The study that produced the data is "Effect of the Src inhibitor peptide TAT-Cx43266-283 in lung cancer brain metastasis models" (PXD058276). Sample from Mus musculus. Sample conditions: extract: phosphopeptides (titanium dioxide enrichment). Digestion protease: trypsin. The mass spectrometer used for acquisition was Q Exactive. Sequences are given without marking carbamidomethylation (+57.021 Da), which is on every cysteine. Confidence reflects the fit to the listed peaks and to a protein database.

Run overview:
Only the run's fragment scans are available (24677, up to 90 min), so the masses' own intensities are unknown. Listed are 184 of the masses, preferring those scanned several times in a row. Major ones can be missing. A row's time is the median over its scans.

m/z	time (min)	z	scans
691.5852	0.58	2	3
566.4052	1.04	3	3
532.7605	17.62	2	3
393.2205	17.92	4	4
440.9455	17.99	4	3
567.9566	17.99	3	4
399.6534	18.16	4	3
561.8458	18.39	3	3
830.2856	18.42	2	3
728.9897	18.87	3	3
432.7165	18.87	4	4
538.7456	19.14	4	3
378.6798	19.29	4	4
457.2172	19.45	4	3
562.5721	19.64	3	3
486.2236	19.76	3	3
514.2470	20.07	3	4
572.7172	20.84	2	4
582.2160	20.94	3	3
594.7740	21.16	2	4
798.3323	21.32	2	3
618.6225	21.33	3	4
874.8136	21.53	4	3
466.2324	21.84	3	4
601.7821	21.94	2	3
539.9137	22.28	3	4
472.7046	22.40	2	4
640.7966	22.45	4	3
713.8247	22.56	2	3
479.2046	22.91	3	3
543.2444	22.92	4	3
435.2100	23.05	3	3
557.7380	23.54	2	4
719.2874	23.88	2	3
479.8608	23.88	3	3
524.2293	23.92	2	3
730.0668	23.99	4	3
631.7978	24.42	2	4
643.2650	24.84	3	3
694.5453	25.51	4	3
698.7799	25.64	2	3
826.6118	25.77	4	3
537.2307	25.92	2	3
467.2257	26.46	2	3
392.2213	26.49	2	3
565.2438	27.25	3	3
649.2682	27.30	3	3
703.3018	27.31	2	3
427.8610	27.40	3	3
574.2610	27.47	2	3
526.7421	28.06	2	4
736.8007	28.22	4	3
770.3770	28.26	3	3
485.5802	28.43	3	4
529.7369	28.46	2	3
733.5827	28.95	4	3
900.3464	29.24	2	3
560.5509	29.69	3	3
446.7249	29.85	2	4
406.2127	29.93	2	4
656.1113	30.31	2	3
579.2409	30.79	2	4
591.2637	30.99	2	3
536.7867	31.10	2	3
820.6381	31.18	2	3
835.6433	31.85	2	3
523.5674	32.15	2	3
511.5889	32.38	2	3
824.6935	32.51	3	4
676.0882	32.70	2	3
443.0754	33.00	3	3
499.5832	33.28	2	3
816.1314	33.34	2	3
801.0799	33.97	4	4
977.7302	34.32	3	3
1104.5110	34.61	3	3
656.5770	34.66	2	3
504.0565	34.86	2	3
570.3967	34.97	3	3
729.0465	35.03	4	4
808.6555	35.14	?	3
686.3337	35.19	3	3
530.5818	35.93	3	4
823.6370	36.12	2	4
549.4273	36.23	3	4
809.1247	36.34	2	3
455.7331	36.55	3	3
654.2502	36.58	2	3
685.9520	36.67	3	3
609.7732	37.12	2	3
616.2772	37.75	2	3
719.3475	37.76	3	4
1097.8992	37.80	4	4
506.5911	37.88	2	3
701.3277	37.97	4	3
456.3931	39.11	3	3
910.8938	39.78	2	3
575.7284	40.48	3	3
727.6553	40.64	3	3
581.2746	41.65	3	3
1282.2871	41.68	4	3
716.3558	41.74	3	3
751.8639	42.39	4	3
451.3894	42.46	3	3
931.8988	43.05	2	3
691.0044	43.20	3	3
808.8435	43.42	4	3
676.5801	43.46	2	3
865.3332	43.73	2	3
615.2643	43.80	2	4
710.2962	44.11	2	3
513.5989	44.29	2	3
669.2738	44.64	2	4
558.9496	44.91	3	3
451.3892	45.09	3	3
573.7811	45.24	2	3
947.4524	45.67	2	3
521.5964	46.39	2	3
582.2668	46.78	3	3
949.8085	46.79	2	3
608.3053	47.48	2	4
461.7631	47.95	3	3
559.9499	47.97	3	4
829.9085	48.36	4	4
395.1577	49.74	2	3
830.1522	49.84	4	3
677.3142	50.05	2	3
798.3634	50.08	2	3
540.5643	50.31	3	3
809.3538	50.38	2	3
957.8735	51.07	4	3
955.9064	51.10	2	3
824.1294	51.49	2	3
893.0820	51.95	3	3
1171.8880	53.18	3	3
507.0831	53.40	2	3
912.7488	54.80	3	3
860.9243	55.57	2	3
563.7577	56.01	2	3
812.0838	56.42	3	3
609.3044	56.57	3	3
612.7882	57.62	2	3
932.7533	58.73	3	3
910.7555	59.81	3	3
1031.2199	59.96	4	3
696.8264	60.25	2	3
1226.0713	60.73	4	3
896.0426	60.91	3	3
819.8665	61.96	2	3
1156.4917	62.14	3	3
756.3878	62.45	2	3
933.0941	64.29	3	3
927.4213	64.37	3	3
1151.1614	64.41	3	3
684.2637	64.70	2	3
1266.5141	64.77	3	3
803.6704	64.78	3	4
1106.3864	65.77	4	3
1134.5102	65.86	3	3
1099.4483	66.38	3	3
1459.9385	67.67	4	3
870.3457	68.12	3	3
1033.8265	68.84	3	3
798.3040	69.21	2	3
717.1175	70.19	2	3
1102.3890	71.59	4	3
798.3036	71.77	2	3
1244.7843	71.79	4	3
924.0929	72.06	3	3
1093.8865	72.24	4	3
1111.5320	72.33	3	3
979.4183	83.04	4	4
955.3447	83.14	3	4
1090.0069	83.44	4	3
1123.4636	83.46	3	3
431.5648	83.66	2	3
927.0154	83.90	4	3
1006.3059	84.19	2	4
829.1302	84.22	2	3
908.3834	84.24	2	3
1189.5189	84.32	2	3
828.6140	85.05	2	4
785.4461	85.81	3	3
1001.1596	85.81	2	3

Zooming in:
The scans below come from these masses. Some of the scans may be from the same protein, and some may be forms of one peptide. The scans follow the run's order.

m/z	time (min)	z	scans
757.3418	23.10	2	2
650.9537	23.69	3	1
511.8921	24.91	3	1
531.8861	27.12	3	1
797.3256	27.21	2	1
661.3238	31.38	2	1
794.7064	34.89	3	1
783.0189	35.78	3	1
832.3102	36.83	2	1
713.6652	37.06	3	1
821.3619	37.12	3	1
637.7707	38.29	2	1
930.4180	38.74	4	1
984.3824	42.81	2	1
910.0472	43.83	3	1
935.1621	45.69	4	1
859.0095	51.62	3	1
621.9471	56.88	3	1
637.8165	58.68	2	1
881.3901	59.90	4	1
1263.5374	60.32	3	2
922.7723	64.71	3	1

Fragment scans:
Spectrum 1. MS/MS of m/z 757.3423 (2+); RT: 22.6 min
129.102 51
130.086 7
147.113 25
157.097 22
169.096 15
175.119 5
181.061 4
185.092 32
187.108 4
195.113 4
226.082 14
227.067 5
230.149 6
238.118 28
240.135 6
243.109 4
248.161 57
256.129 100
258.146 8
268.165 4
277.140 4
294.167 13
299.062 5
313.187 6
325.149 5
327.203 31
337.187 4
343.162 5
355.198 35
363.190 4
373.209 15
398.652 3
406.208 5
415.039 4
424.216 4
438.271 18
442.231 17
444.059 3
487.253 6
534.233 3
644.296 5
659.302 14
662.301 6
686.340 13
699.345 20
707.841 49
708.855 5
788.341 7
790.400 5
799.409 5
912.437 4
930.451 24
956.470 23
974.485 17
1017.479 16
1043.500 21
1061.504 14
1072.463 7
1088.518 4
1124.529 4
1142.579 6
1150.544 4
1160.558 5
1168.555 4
Candidates:
1) SPAVSPSKTS[Phospho]EDTK | tentative, 60%
2) SPAVSPSKT[Phospho]SEDTK | tentative, 40%
Localization is not certain.
Protein: Beta-adducin (Add2, Q9QYB8)
Fragment assignments for the leading candidate: y1 (147.113), y2 (248.161), y3 (363.190), y9 (1072.463), b2 (185.092), b3 (256.129), b4 (355.198), b5 (442.231), y1-H2O (129.102), y1-NH3 (130.086), y2-H2O (230.149), y6-H3PO4 (662.301), y7-H3PO4 (790.400), y9-H3PO4 (974.485), y10-H3PO4 (1061.504), b3-H2O (238.118), b4-H2O (337.187), b5-H2O (424.216), b12-H3PO4 (1168.555), a2 (157.097), a4 (327.203), internal PA (169.096), internal VS (187.108), internal AVS-H2O (240.135), internal AVS (258.146), internal PAV (268.165), internal PSK (313.187)

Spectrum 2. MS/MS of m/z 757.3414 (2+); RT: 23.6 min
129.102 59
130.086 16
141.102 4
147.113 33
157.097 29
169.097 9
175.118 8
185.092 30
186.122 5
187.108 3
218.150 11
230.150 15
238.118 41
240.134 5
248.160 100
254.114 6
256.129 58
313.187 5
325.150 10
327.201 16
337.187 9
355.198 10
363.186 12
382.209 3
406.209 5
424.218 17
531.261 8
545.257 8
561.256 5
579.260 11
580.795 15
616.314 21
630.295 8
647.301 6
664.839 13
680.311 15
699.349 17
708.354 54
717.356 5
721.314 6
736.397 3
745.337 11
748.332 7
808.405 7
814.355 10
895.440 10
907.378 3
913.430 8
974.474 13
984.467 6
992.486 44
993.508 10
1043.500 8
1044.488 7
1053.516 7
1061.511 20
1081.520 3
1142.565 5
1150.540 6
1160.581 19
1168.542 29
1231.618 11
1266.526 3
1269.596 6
Candidates:
1) SPAVS[Phospho]PSKTSEDTK | confident, 99%
Protein: Beta-adducin (Add2, Q9QYB8)
Fragment assignments: y1 (147.113), y2 (248.160), y3 (363.186), y5 (579.260), y6 (680.311), y7 (808.405), y8 (895.440), y9 (992.486), b2 (185.092), b3 (256.129), b4 (355.198), b12 (1266.526), y1-H2O (129.102), y1-NH3 (130.086), y2-H2O (230.150), y5-H2O (561.256), y9-H2O (974.474), y10-H3PO4 (1061.511), y10-H3PO4²⁺ (531.261), y11-H3PO4 (1160.581), y11-H3PO4²⁺ (580.795), y12-H3PO4 (1231.618), y12-H3PO4²⁺ (616.314), y13-H3PO4²⁺ (664.839), b3-H2O (238.118), b4-H2O (337.187), b5-H3PO4 (424.218), b8-H3PO4 (736.397), b11-H3PO4 (1053.516), b12-H3PO4 (1168.542), b13-H3PO4 (1269.596), a2 (157.097), a4 (327.201), precursor-H3PO4²⁺ (708.354), precursor-H2O²⁺ (748.332), internal PA-CO (141.102), internal PA (169.097), internal PSK (313.187)

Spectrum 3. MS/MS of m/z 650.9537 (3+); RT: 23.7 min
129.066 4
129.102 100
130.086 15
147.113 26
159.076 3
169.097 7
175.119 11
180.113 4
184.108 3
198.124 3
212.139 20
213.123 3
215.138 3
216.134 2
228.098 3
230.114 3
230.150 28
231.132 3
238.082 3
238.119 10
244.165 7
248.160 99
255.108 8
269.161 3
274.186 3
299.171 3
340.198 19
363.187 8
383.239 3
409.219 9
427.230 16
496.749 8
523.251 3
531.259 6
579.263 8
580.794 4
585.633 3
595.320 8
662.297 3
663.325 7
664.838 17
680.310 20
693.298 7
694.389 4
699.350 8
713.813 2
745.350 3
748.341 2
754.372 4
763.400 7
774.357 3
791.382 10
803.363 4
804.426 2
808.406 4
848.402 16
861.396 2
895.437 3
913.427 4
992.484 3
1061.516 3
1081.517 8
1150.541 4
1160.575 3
Compared with scan 2, the neutral mass is about 437.17 Da heavier. Recurring here: that scan's y1, y2, y3, y5, y6, y7, y8 and y9. Shifted by that mass: scan 2's b3 to 693.298 (b7 here).
Candidates:
1) AGTKS[Phospho]PAVS[Phospho]PSKTSEDTK | confident, 98%
Protein: Beta-adducin (Add2, Q9QYB8)
Fragment assignments: y1 (147.113), y2 (248.160), y3 (363.187), y5 (579.263), y6 (680.310), y7 (808.406), y8 (895.437), y9 (992.484), y9²⁺ (496.749), b2 (129.066), b3 (230.114), b7 (693.298), y1-H2O (129.102), y1-NH3 (130.086), y2-H2O (230.150), y2-NH3 (231.132), y6-H2O (662.297), y7-NH3 (791.382), y10-H3PO4 (1061.516), y10-H3PO4²⁺ (531.259), y11-H3PO4 (1160.575), y11-H3PO4²⁺ (580.794), y13-H3PO4²⁺ (664.838), y14-H3PO4²⁺ (748.341), b4-H2O (340.198), b5-H3PO4 (427.230), b7-H3PO4 (595.320), b8-H3PO4 (694.389), b8-H2O (774.357), b16-H3PO4²⁺ (803.363), internal GT (159.076), internal PA (169.097), internal SK-H2O (198.124), internal SK (216.134)

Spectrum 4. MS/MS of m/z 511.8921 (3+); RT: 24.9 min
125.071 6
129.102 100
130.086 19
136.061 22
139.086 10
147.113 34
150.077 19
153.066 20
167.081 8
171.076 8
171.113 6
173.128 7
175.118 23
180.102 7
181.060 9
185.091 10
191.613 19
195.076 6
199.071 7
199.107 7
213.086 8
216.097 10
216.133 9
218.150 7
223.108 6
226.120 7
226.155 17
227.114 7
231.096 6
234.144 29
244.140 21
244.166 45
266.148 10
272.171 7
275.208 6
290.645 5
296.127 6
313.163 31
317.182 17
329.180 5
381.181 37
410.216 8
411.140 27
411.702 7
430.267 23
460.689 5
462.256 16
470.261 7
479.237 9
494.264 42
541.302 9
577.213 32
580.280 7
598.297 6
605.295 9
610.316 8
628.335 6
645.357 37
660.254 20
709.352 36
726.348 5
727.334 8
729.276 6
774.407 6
Candidates:
1) SRS[Phospho]PSTESQLM[Oxidation]SK | confident, 98%
Protein: Beta-adducin (Add2, Q9QYB8)
Fragment assignments: y1 (147.113), y2 (234.144), y3 (381.181), y4 (494.264), y6 (709.352), b2 (244.140), b3 (411.140), y1-H2O (129.102), y1-NH3 (130.086), y2-H2O (216.133), y3-CH4SO (317.182), y4-CH4SO (430.267), y5-NH3 (605.295), y6-CH4SO (645.357), b2-NH3 (227.114), b3-H3PO4 (313.163), b4-H3PO4 (410.216), b5-H2O (577.213), b6-H3PO4 (598.297), b7-H3PO4 (727.334), precursor-H3PO4³⁺ (479.237), internal SQL (329.180)

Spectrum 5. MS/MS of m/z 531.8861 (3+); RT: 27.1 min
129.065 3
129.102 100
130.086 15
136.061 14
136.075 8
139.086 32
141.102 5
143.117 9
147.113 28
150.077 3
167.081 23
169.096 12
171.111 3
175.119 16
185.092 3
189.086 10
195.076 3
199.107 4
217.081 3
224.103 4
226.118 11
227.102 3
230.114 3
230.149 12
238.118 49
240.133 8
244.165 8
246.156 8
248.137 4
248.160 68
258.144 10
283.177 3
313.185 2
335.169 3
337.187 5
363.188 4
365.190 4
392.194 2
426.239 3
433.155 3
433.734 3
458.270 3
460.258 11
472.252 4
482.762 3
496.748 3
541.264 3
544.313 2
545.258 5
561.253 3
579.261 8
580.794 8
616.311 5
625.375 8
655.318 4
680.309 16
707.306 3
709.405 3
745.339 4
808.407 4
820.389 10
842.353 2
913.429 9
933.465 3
Relative to scan 2, this peptide measures about 79.97 Da heavier. The peaks in common include scan 2's y1, y2, y3, y5, y6 and y7.
Candidates:
1) S[Phospho]PAVS[Phospho]PSKTSEDTK | confident, 98%
Protein: Beta-adducin (Add2, Q9QYB8)
Fragment assignments: y1 (147.113), y2 (248.160), y3 (363.188), y5 (579.261), y6 (680.309), y7 (808.407), y9²⁺ (496.748), y1-H2O (129.102), y1-NH3 (130.086), y2-H2O (230.149), y5-H2O (561.253), y11-H3PO4²⁺ (580.794), y12-H3PO4²⁺ (616.311), b2-H3PO4 (167.081), b3-H3PO4 (238.118), b4-H3PO4 (337.187), internal PSK (313.185), internal TSED (433.155)

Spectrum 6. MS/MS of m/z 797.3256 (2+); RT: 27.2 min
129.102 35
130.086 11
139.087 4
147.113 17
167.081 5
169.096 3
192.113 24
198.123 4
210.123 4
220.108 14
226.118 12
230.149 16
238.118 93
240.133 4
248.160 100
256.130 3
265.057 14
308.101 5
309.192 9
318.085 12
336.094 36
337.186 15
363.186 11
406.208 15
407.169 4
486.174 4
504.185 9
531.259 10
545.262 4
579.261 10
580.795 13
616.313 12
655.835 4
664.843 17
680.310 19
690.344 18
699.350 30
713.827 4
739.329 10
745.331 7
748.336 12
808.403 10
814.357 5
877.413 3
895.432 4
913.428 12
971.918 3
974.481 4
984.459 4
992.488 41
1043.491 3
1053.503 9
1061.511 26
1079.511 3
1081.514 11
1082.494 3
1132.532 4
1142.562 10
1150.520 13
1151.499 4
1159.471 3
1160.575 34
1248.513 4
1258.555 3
Same neutral mass as scan 5, at another charge and at about the same time. Shared peaks include that scan's y1, y2, y3, y5, y6 and y7.
Candidates:
1) S[Phospho]PAVS[Phospho]PSKTSEDTK | confident, 99%
Protein: Beta-adducin (Add2, Q9QYB8)
Fragment assignments: y1 (147.113), y2 (248.160), y3 (363.186), y5 (579.261), y6 (680.310), y7 (808.403), y8 (895.432), y9 (992.488), y11 (1258.555), y13²⁺ (713.827), b2 (265.057), b3 (336.094), y1-H2O (129.102), y1-NH3 (130.086), y2-H2O (230.149), y9-H2O (974.481), y10-H3PO4 (1061.511), y10-H3PO4²⁺ (531.259), y11-H3PO4 (1160.575), y11-H3PO4²⁺ (580.795), y12-H3PO4²⁺ (616.313), y13-H3PO4²⁺ (664.843), b2-H3PO4 (167.081), b3-H3PO4 (238.118), b3-H2O (318.085), b4-H3PO4 (337.186), b5-H3PO4 (504.185), b12-H3PO4 (1248.513), a3 (308.101), precursor-H3PO4²⁺ (748.336), internal PA (169.096)

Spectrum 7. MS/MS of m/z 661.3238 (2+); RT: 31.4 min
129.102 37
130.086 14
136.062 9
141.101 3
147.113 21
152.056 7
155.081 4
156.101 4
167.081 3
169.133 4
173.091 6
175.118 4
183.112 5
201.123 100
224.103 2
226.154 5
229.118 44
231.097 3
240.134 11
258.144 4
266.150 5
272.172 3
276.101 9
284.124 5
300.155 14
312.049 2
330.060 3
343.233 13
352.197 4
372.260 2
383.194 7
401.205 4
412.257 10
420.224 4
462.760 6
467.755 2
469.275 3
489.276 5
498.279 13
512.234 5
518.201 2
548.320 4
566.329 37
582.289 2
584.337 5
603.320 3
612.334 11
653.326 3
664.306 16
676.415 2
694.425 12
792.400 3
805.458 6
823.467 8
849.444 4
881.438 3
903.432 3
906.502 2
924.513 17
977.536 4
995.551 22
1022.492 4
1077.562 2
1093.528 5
Candidates:
1) DIATEKPGS[Phospho]PVK | confident, 99%
Protein: Beta-adducin (Add2, Q9QYB8)
Fragment assignments: y1 (147.113), y3 (343.233), y6 (664.306), y7 (792.400), y9 (1022.492), y10 (1093.528), b2 (229.118), b3 (300.155), b4 (401.205), y1-H2O (129.102), y1-NH3 (130.086), y4-H3PO4 (412.257), y5-H3PO4 (469.275), y6-H3PO4 (566.329), y7-H3PO4 (694.425), y8-H3PO4 (823.467), y8-H2O (903.432), y9-H3PO4 (924.513), y9-H3PO4²⁺ (462.760), y10-H3PO4 (995.551), y10-H3PO4²⁺ (498.279), b4-H2O (383.194), b5-H2O (512.234), b9-H3PO4 (881.438), b11-H3PO4 (1077.562), a2 (201.123), precursor-H3PO4²⁺ (612.334), internal PG (155.081), internal AT (173.091), internal KP (226.154), internal TE (231.097), internal EK-H2O (240.134), internal EK (258.144), internal PGS[Phospho]PV (518.201)

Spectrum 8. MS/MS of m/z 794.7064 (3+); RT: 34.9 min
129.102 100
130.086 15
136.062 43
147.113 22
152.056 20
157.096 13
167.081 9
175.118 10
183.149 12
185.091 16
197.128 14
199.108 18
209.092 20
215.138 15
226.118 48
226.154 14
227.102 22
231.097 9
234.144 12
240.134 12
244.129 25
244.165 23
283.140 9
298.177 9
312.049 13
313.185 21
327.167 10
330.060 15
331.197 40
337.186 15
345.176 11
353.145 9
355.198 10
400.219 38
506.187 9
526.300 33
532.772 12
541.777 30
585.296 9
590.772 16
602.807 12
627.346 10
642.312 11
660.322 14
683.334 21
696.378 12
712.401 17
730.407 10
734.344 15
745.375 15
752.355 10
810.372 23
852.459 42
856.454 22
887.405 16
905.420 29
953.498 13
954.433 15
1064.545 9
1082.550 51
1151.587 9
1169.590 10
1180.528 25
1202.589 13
Candidates:
1) DKTESVTSGPLSPEGSPSKS[Phospho]PSK | confident, 98%
Protein: Beta-adducin (Add2, Q9QYB8)
Fragment assignments: y1 (147.113), y2 (234.144), y3 (331.197), y7 (810.372), y9 (954.433), y11 (1180.528), y11²⁺ (590.772), b2 (244.129), b3 (345.176), b6 (660.322), b9 (905.420), b12 (1202.589), y1-H2O (129.102), y1-NH3 (130.086), y3-H2O (313.185), y3-H2O²⁺ (157.096), y4-H3PO4 (400.219), y7-H3PO4 (712.401), y9-H3PO4 (856.454), y11-H3PO4 (1082.550), y11-H3PO4²⁺ (541.777), y12-H3PO4 (1169.590), y12-H3PO4²⁺ (585.296), b2-H2O (226.118), b2-NH3 (227.102), b3-H2O (327.167), b6-H2O (642.312), b9-H2O (887.405), b15-H2O²⁺ (734.344), internal SP-H2O (167.081), internal SP (185.091), internal TE (231.097), internal PLS (298.177), internal SGPL (355.198)

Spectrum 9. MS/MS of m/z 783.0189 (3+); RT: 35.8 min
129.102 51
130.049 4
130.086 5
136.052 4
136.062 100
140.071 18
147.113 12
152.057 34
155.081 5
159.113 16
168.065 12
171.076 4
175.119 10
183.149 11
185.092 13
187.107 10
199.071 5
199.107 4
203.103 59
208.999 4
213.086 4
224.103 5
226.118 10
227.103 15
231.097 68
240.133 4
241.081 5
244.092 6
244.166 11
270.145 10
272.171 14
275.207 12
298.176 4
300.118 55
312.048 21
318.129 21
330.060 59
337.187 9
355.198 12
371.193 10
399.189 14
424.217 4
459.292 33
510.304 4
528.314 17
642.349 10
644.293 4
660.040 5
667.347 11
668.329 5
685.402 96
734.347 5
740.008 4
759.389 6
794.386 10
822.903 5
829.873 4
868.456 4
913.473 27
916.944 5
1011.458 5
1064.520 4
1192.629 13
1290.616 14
Candidates:
1) TESVTSGPLSPEGS[Phospho]PSKS[Phospho]PSKK | leaning, 65%
2) TESVTSGPLSPEGSPS[Phospho]KS[Phospho]PSKK | doubtful, 30%
Localization is not certain.
Protein: Beta-adducin (Add2, Q9QYB8)
Fragment assignments for the leading candidate: y1 (147.113), y2 (275.207), y4 (459.292), b2 (231.097), b3 (318.129), y1-H2O (129.102), y1-NH3 (130.086), y5-H3PO4 (528.314), y10-H3PO4 (1064.520), y12-H3PO4 (1290.616), y15-H3PO4²⁺ (794.386), y16-H3PO4²⁺ (822.903), y18-H3PO4²⁺ (916.944), b2-H2O (213.086), b3-H2O (300.118), b4-H2O (399.189), b7-H2O (644.293), a2 (203.103), internal PLS (298.176), internal SGPL (355.198)

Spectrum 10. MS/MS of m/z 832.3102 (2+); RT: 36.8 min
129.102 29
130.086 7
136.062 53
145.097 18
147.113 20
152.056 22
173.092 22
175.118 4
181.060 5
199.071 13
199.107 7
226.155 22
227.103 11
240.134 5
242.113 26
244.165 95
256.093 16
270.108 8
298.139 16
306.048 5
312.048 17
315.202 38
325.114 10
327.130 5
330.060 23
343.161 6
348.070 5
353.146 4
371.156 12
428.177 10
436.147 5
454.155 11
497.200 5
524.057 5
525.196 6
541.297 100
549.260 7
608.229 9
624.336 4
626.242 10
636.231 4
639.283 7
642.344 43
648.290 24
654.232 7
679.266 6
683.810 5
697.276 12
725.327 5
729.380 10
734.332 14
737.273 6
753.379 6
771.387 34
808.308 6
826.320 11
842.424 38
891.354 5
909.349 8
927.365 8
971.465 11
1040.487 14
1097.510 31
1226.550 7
Candidates:
1) TAS[Phospho]EGS[Phospho]EAETPEAPK | confident, 99%
Protein: La-related protein 7 (Larp7, Q05CL8)
Fragment assignments: y1 (147.113), y2 (244.165), y3 (315.202), y5 (541.297), y6 (642.344), y7 (771.387), y8 (842.424), y9 (971.465), b2 (173.092), y1-H2O (129.102), y1-NH3 (130.086), y2-H2O (226.155), y6-H2O (624.336), y7-H2O (753.379), y10-H3PO4 (1040.487), y11-H3PO4 (1097.510), y11-H3PO4²⁺ (549.260), y12-H3PO4 (1226.550), y13-H3PO4²⁺ (697.276), b3-H3PO4 (242.113), b4-H3PO4 (371.156), b5-H3PO4 (428.177), a2 (145.097), internal TP (199.107), internal PE (227.103), internal PEA (298.139)

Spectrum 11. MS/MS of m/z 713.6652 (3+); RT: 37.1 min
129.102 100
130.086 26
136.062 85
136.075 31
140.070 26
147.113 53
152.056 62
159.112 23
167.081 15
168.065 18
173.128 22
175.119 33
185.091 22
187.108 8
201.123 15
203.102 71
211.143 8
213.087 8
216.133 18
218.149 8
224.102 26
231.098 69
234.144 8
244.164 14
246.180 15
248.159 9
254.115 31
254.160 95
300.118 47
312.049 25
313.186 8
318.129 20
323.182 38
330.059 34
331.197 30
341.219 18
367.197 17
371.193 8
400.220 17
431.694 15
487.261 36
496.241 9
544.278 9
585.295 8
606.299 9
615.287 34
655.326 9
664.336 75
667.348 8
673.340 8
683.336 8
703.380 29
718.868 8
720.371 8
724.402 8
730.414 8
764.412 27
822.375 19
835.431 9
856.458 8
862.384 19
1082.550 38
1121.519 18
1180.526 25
Compared with scan 8, this peptide measures about 243.12 Da lighter. Shared peaks include scan 8's y1, y2, y3 and y11.
Candidates:
1) TESVTSGPLSPEGS[Phospho]PSKSPSK | leaning, 65%
2) TESVTSGPLSPEGSPSKS[Phospho]PSK | doubtful, 30%
Localization is not certain.
Protein: Beta-adducin (Add2, Q9QYB8)
Fragment assignments for the leading candidate: y1 (147.113), y2 (234.144), y3 (331.197), y7 (730.414), y11 (1180.526), b2 (231.098), b3 (318.129), y1-H2O (129.102), y1-NH3 (130.086), y2-H2O (216.133), y3-H2O (313.186), y4-H2O (400.220), y9-H3PO4 (856.458), y11-H3PO4 (1082.550), y12-H3PO4²⁺ (585.295), y15-H3PO4²⁺ (718.868), b2-H2O (213.087), b3-H2O (300.118), a2 (203.102)

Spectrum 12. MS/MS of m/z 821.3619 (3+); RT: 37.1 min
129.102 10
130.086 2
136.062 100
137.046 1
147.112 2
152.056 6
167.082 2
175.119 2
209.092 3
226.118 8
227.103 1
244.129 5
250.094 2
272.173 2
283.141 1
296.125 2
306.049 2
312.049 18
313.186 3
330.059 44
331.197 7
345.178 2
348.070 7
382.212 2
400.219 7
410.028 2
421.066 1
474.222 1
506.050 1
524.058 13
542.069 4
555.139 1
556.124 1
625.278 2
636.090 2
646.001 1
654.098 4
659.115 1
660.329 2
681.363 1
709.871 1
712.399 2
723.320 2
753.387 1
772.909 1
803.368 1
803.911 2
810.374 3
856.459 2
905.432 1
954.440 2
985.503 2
Compared with scan 8, this peptide measures about 79.97 Da heavier. Shared peaks include that scan's b2, b3, b6, b9, y1, y3, y7 and y9.
Candidates:
1) DKTESVTSGPLS[Phospho]PEGSPSKS[Phospho]PSK | fairly confident, 95%
Protein: Beta-adducin (Add2, Q9QYB8)
Fragment assignments: y1 (147.112), y3 (331.197), y7 (810.374), y9 (954.440), b2 (244.129), b3 (345.178), b4 (474.222), b6 (660.329), b9 (905.432), y1-H2O (129.102), y1-NH3 (130.086), y3-H2O (313.186), y4-H3PO4 (400.219), y7-H3PO4 (712.399), y9-H3PO4 (856.459), y10-H3PO4 (985.503), y12-H3PO4²⁺ (625.278), b2-H2O (226.118), b2-NH3 (227.103)

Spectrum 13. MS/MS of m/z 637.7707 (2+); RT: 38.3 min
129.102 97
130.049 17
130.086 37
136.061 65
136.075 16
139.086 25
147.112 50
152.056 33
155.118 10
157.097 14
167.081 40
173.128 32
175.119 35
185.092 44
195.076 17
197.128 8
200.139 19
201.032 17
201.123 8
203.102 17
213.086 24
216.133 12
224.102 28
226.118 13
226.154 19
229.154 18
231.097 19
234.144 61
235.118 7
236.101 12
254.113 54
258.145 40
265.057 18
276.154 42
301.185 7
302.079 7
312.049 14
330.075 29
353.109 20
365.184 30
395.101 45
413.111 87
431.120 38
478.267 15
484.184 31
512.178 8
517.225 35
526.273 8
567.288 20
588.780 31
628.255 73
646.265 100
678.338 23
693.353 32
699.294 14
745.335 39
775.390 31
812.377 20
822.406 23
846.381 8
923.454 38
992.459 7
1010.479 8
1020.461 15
Candidates:
1) S[Phospho]PSTESQLMSK | confident, 98%
Protein: Beta-adducin (Add2, Q9QYB8)
Fragment assignments: y1 (147.112), y2 (234.144), y3 (365.184), y4 (478.267), y6 (693.353), y7 (822.406), y8 (923.454), y9 (1010.479), b2 (265.057), y1-H2O (129.102), y1-NH3 (130.086), y2-H2O (216.133), y9-H2O (992.459), b2-H3PO4 (167.081), b3-H3PO4 (254.113), b7-H3PO4 (699.294), b8-H3PO4 (812.377), precursor-H3PO4²⁺ (588.780)

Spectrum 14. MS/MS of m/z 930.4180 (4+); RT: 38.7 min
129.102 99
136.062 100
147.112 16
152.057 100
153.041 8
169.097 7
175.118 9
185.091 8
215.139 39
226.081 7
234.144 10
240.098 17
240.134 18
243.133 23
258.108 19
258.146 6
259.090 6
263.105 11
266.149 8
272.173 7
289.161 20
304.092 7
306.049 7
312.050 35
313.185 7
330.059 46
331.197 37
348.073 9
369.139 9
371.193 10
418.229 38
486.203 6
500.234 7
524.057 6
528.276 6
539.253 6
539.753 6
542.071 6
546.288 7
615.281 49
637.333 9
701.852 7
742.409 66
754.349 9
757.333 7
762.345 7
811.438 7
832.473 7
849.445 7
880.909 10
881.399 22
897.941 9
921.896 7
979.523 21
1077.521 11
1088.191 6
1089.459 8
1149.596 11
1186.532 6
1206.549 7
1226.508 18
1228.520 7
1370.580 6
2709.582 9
Candidates:
1) LEQEQEGEKDIATEKPGS[Phospho]PVKST[Phospho]PAS[Phospho]PVQSPSK | doubtful, 25%
2) LEQEQEGEKDIATEKPGS[Phospho]PVKS[Phospho]TPAS[Phospho]PVQSPSK | doubtful, 25%
3) LEQEQEGEKDIATEKPGSPVKS[Phospho]T[Phospho]PAS[Phospho]PVQSPSK | doubtful, 20%
Localization is not certain.
Protein: Beta-adducin (Add2, Q9QYB8), if the peptide is right
Fragment assignments for the leading candidate: y1 (147.112), y2 (234.144), y3 (331.197), y4 (418.229), y5 (546.288), y7 (742.409), y10²⁺ (539.253), b2 (243.133), b3 (371.193), b4 (500.234), b6 (757.333), b10 (1186.532), b23³⁺ (881.399), y1-H2O (129.102), y3-H2O (313.185), y5-H2O (528.276), y8-H3PO4 (811.438), y10-H3PO4 (979.523), a2 (215.139), y10²⁺ isotope (539.753)

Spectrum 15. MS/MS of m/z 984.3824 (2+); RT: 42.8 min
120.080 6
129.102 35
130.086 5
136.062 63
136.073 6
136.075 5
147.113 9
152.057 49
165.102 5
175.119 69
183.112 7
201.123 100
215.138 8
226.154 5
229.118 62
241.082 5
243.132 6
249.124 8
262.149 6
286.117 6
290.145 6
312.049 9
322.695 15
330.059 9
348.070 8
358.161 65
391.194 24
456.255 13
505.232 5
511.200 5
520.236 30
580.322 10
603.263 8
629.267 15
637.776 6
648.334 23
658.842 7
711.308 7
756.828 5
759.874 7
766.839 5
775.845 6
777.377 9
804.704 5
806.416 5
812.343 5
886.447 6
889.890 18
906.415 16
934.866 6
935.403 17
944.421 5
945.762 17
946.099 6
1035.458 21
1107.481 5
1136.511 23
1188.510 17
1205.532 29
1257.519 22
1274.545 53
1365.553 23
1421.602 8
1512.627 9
Candidates:
1) DLEFCS[Phospho]TEEEKETDR | fairly confident, 95%
Protein: La-related protein 7 (Larp7, Q05CL8)
Fragment assignments: y1 (175.119), y2 (290.145), y3 (391.194), y4 (520.236), y5 (648.334), y6 (777.377), y7 (906.415), y8 (1035.458), y9 (1136.511), b2 (229.118), b3 (358.161), b4 (505.232), y10-H3PO4 (1205.532), y10-H3PO4²⁺ (603.263), y11-H3PO4 (1365.553), y12-H3PO4 (1512.627), a2 (201.123), precursor-H3PO4²⁺ (935.403), internal LE-CO (215.138), internal LE (243.132), F immonium (120.080)

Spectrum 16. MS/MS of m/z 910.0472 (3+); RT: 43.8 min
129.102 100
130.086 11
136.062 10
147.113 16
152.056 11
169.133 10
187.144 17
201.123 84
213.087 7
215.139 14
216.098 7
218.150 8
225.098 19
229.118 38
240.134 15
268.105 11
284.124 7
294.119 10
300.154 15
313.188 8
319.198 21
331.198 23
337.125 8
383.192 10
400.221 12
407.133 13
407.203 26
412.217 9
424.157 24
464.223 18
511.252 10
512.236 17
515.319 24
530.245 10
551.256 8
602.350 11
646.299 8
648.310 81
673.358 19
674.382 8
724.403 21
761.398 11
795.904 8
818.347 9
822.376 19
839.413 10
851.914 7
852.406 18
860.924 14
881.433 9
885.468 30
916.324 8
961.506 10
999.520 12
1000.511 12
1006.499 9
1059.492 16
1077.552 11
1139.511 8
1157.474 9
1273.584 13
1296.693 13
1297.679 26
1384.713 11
Candidates:
1) DIATEKPGS[Phospho]PVKS[Phospho]TPAS[Phospho]PVQS[Phospho]PSK | tentative, 40%
2) DIATEKPGS[Phospho]PVKST[Phospho]PAS[Phospho]PVQS[Phospho]PSK | doubtful, 35%
3) DIATEKPGSPVKS[Phospho]T[Phospho]PAS[Phospho]PVQS[Phospho]PSK | doubtful, 5%
Localization is not certain.
Protein: Beta-adducin (Add2, Q9QYB8), if the peptide is right
Fragment assignments for the leading candidate: y1 (147.113), y3 (331.198), y7 (822.376), y10 (1157.474), b2 (229.118), b3 (300.154), b5 (530.245), y1-H2O (129.102), y1-NH3 (130.086), y3-H2O (313.188), y4-H3PO4 (400.221), y7-H3PO4 (724.403), y10-H3PO4 (1059.492), b4-H2O (383.192), b5-H2O (512.236), b9-H3PO4 (881.433), b11-H3PO4 (1077.552), a2 (201.123), internal EKPG (412.217), internal PGS[Phospho]PVK (646.299)

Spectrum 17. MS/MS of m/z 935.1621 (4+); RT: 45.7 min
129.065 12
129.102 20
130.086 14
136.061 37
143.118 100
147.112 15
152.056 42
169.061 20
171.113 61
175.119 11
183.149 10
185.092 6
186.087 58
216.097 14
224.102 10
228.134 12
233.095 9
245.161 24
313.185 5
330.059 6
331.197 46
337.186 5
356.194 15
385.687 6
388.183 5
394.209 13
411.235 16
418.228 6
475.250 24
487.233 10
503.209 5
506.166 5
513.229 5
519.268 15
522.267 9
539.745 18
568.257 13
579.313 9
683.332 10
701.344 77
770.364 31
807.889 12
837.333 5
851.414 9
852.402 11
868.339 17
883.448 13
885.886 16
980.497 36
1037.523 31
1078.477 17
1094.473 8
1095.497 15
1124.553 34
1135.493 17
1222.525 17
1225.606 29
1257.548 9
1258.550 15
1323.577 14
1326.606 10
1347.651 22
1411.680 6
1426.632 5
Candidates:
1) GLGQMTTNADTDGDSYKDKTESVTSGPLS[Phospho]PEGSPSK | fairly confident, 90%
Protein: Beta-adducin (Add2, Q9QYB8)
Fragment assignments: y1 (147.112), y3 (331.197), y4 (418.228), y5 (475.250), y7 (701.344), y8 (868.339), y10 (1078.477), y10²⁺ (539.745), y11 (1135.493), y11²⁺ (568.257), y12 (1222.525), y13 (1323.577), b2 (171.113), b3 (228.134), b4 (356.194), b5 (487.233), b24²⁺ (1258.550), y1-H2O (129.102), y1-NH3 (130.086), y3-H2O (313.185), y7-H2O (683.332), y8-H3PO4 (770.364), y8-H3PO4²⁺ (385.687), y9-H3PO4 (883.448), y10-H3PO4 (980.497), y11-H3PO4 (1037.523), y11-H3PO4²⁺ (519.268), y12-H3PO4 (1124.553), y13-H3PO4 (1225.606), b28-H2O²⁺ (1426.632), a2 (143.118), internal SP (185.092), internal GQ (186.087), internal TN (216.097), internal MT (233.095), internal TTNA (388.183)

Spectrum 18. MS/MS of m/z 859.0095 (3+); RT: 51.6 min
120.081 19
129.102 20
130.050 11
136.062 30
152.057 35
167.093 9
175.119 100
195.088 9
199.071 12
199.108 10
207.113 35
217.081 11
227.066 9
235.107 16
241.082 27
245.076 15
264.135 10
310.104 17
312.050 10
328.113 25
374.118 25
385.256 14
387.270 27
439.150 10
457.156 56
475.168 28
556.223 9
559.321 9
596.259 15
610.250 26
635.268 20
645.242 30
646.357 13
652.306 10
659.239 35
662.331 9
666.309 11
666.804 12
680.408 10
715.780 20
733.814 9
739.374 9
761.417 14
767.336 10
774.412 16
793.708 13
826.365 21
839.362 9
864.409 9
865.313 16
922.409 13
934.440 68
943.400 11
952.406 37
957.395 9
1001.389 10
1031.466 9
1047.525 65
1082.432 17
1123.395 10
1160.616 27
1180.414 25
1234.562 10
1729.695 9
Candidates:
1) SEDT[Phospho]VPEAAS[Phospho]PPPSQGQHYFDR | tentative, 40%
2) S[Phospho]EDTVPEAAS[Phospho]PPPSQGQHYFDR | doubtful, 15%
Localization is not certain.
Protein: Beta-adducin (Add2, Q9QYB8), if the peptide is right
Fragment assignments for the leading candidate: y1 (175.119), y7 (922.409), y10 (1234.562), y11²⁺ (666.309), b2 (217.081), b2-H2O (199.071), F immonium (120.081)

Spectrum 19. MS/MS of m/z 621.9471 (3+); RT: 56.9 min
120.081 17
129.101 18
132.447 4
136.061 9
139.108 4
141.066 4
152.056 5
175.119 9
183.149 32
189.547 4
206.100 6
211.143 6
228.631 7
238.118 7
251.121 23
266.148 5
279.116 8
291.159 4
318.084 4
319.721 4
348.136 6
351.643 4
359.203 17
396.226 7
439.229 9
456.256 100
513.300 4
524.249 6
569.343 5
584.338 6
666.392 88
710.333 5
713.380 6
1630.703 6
Candidates:
1) MFS[Phospho]LQHDCVPLPPSR | confident, 99%
Protein: Receptor-interacting serine/threonine-protein kinase 1 (Ripk1, Q60855)
Fragment assignments: y1 (175.119), y3 (359.203), y4 (456.256), y4²⁺ (228.631), y5 (569.343), y6 (666.392), b2 (279.116), y4-NH3 (439.229), b3-H3PO4 (348.136), a2 (251.121), internal PL-CO (183.149), internal PL (211.143), F immonium (120.081)

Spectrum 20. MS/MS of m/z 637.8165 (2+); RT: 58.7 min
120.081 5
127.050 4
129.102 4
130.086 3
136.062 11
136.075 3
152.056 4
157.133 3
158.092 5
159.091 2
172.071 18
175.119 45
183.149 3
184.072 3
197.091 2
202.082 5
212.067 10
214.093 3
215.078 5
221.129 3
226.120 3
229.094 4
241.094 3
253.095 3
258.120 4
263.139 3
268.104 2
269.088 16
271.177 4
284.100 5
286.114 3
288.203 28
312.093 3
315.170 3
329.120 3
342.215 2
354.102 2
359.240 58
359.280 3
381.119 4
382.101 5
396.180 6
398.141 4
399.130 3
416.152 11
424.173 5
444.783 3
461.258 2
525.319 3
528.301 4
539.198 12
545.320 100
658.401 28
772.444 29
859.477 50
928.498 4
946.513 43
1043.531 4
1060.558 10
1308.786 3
Candidates:
1) [Carbamyl]-GNNSSNIWALR | fairly confident, 85%
Protein: Beta-adducin (Add2, Q9QYB8)
Fragment assignments: y1 (175.119), y2 (288.203), y3 (359.240), y4 (545.320), y5 (658.401), y6 (772.444), y7 (859.477), y8 (946.513), y9 (1060.558), b2 (215.078), b3 (329.120), b4 (416.152), y1-NH3 (158.092), y2-NH3 (271.177), y3-NH3 (342.215), y8-H2O (928.498), y9-NH3 (1043.531), b3-NH3 (312.093), b4-H2O (398.141), b4-NH3 (399.130), internal NS-H2O (184.072), internal NS (202.082), internal NN (229.094), W immonium (159.091)

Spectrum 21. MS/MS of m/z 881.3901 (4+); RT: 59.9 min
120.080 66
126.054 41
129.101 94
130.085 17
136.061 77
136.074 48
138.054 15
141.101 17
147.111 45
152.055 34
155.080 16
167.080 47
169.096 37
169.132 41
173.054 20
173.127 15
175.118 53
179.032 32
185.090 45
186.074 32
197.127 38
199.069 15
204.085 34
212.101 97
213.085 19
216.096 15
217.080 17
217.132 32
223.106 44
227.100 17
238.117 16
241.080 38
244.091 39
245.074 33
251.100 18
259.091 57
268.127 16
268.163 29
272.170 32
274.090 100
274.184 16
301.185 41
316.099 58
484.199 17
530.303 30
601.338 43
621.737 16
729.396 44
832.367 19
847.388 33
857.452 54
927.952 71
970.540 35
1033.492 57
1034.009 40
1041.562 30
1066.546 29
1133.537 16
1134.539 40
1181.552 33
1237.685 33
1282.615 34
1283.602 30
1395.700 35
Candidates:
1) GDADTKDES[Phospho]EETVPNPFSQLTDQELEEYKK | leaning, 65%
2) GDADT[Phospho]KDESEETVPNPFSQLTDQELEEYKK | doubtful, 15%
Localization is not certain.
Protein: Beta-adducin (Add2, Q9QYB8)
Fragment assignments for the leading candidate: y1 (147.111), y8 (1066.546), y9 (1181.552), y10 (1282.615), y11 (1395.700), y15²⁺ (927.952), y17²⁺ (1033.492), y19²⁺ (1133.537), b2 (173.054), b3 (244.091), y1-H2O (129.101), y1-NH3 (130.085), a3 (216.096), F immonium (120.080), Y immonium (136.074)

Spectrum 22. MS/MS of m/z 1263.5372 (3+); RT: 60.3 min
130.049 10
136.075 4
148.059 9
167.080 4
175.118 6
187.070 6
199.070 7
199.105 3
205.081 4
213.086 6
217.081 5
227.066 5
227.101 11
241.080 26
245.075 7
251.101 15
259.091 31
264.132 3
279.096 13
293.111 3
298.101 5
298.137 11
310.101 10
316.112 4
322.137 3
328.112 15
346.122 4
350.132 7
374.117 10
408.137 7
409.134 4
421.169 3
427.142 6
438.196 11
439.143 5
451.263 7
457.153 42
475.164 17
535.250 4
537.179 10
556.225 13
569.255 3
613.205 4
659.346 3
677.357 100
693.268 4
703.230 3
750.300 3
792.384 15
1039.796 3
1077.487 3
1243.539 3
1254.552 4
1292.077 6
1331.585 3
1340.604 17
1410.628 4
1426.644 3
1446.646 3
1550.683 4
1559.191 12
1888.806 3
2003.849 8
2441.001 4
Candidates:
1) [Acetyl]-SEDTVPEAAS[Phospho]PPPSQGQHYFDRFSEDDPEYLR | fairly confident, 90%
Protein: Beta-adducin (Add2, Q9QYB8)
Fragment assignments: y1 (175.118), y3 (451.263), y5 (677.357), y6 (792.384), y11 (1426.644), y20²⁺ (1243.539), y21²⁺ (1292.077), y22²⁺ (1340.604), b1 (130.049), b2 (259.091), b3 (374.117), b4 (475.164), y5-H2O (659.346), y22-H2O²⁺ (1331.585), y24-H3PO4²⁺ (1410.628), y27-H3PO4²⁺ (1559.191), b2-H2O (241.080), b4-H2O (457.153), b5-H2O (556.225), a3 (346.122), internal DT-H2O (199.070), internal PE-CO (199.105), internal DP (213.086), internal DT (217.081), internal ED-H2O (227.066), internal PE (227.101), internal ED (245.075), internal EY (293.111), internal PEA (298.137), internal DDP (328.112), Y immonium (136.075)

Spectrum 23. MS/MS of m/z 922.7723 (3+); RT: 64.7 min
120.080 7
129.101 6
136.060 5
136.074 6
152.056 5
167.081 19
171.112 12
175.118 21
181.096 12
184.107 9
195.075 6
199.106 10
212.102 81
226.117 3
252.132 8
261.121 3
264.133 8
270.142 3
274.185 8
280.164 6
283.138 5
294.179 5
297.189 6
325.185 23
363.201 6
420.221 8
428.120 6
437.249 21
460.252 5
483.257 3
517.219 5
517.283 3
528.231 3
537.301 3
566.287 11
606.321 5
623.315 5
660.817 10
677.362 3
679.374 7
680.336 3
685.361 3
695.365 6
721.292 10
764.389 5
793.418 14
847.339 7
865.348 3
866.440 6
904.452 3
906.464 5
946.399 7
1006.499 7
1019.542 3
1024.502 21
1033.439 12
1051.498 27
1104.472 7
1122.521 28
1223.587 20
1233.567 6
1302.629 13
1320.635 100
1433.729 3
Candidates:
1) YPS[Phospho]PPVGSVSAPNLPTAEENLEYVR | confident, 99%
Protein: Crk-like protein (Crkl, P47941)
Fragment assignments: y1 (175.118), y2 (274.185), y3 (437.249), y4 (566.287), y5 (679.374), y6 (793.418), y8 (1051.498), y9 (1122.521), y10 (1223.587), y11 (1320.635), y11²⁺ (660.817), y12 (1433.729), b2 (261.121), b3 (428.120), b6 (721.292), b8 (865.348), y3-NH3 (420.221), y7-H2O (904.452), y11-H2O (1302.629), b6-H3PO4 (623.315), b7-H3PO4 (680.336), b8-H2O (847.339), b9-H3PO4 (866.440), b9-H2O (946.399), b10-H2O (1033.439), b11-H3PO4 (1024.502), b11-H2O (1104.472), internal PT-CO (171.112), internal PT-H2O (181.096), internal PN-CO (184.107), internal PT (199.106), internal PN (212.102), internal PTA-H2O (252.132), internal PTA (270.142), internal APN (283.138), internal PPV (294.179), internal PNL (325.185), internal PTAEE (528.231), internal PPVGSV (537.301), Y immonium (136.074)

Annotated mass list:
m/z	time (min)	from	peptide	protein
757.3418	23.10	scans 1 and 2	SPAVS[Phospho]PSKTSEDTK	Add2
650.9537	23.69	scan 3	AGTKS[Phospho]PAVS[Phospho]PSKTSEDTK	Add2
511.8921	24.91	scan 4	SRS[Phospho]PSTESQLM[Oxidation]SK	Add2
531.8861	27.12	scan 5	S[Phospho]PAVS[Phospho]PSKTSEDTK	Add2
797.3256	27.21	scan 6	S[Phospho]PAVS[Phospho]PSKTSEDTK	Add2
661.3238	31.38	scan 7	DIATEKPGS[Phospho]PVK	Add2
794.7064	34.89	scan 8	DKTESVTSGPLSPEGSPSKS[Phospho]PSK	Add2
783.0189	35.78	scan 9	TESVTSGPLSPEGS[Phospho]PSKS[Phospho]PSKK (site uncertain)	Add2
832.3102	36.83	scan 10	TAS[Phospho]EGS[Phospho]EAETPEAPK	Larp7
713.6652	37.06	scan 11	TESVTSGPLSPEGS[Phospho]PSKSPSK (site uncertain)	Add2
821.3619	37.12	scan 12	DKTESVTSGPLS[Phospho]PEGSPSKS[Phospho]PSK	Add2
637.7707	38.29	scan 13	S[Phospho]PSTESQLMSK	Add2
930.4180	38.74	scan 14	LEQEQEGEKDIATEKPGS[Phospho]PVKST[Phospho]PAS[Phospho]PVQSPSK (only a guess)	Add2, if the peptide is right
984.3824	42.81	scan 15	DLEFCS[Phospho]TEEEKETDR	Larp7
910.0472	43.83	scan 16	DIATEKPGS[Phospho]PVKS[Phospho]TPAS[Phospho]PVQS[Phospho]PSK (only a guess)	Add2, if the peptide is right
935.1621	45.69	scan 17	GLGQMTTNADTDGDSYKDKTESVTSGPLS[Phospho]PEGSPSK	Add2
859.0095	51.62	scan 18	SEDT[Phospho]VPEAAS[Phospho]PPPSQGQHYFDR (only a guess)	Add2, if the peptide is right
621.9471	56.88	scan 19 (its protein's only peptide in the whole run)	MFS[Phospho]LQHDCVPLPPSR	Ripk1 (rests on one peptide)
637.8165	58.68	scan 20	[Carbamyl]-GNNSSNIWALR	Add2
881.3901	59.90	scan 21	GDADTKDES[Phospho]EETVPNPFSQLTDQELEEYKK (site uncertain)	Add2
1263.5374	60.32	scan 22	[Acetyl]-SEDTVPEAAS[Phospho]PPPSQGQHYFDRFSEDDPEYLR	Add2
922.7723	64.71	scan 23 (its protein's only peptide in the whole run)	YPS[Phospho]PPVGSVSAPNLPTAEENLEYVR	Crkl (rests on one peptide)

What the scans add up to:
- Scans 1, 2, 3, 4, 5, 6, 7, 8, 9, 11, 12, 13, 17, 20, 21 and 22: 12 peptides of Beta-adducin (Add2, Q9QYB8). These scans cover residues 2-33, 78-88, 528-570, 586-597, 610-627 and 664-704 of its 725 residues. Scans 14, 16 and 18 may belong here too.
- Scans 10 and 15: 2 peptides of La-related protein 7 (Larp7, Q05CL8). These scans cover residues 251-265 and 329-343 of its 570 residues.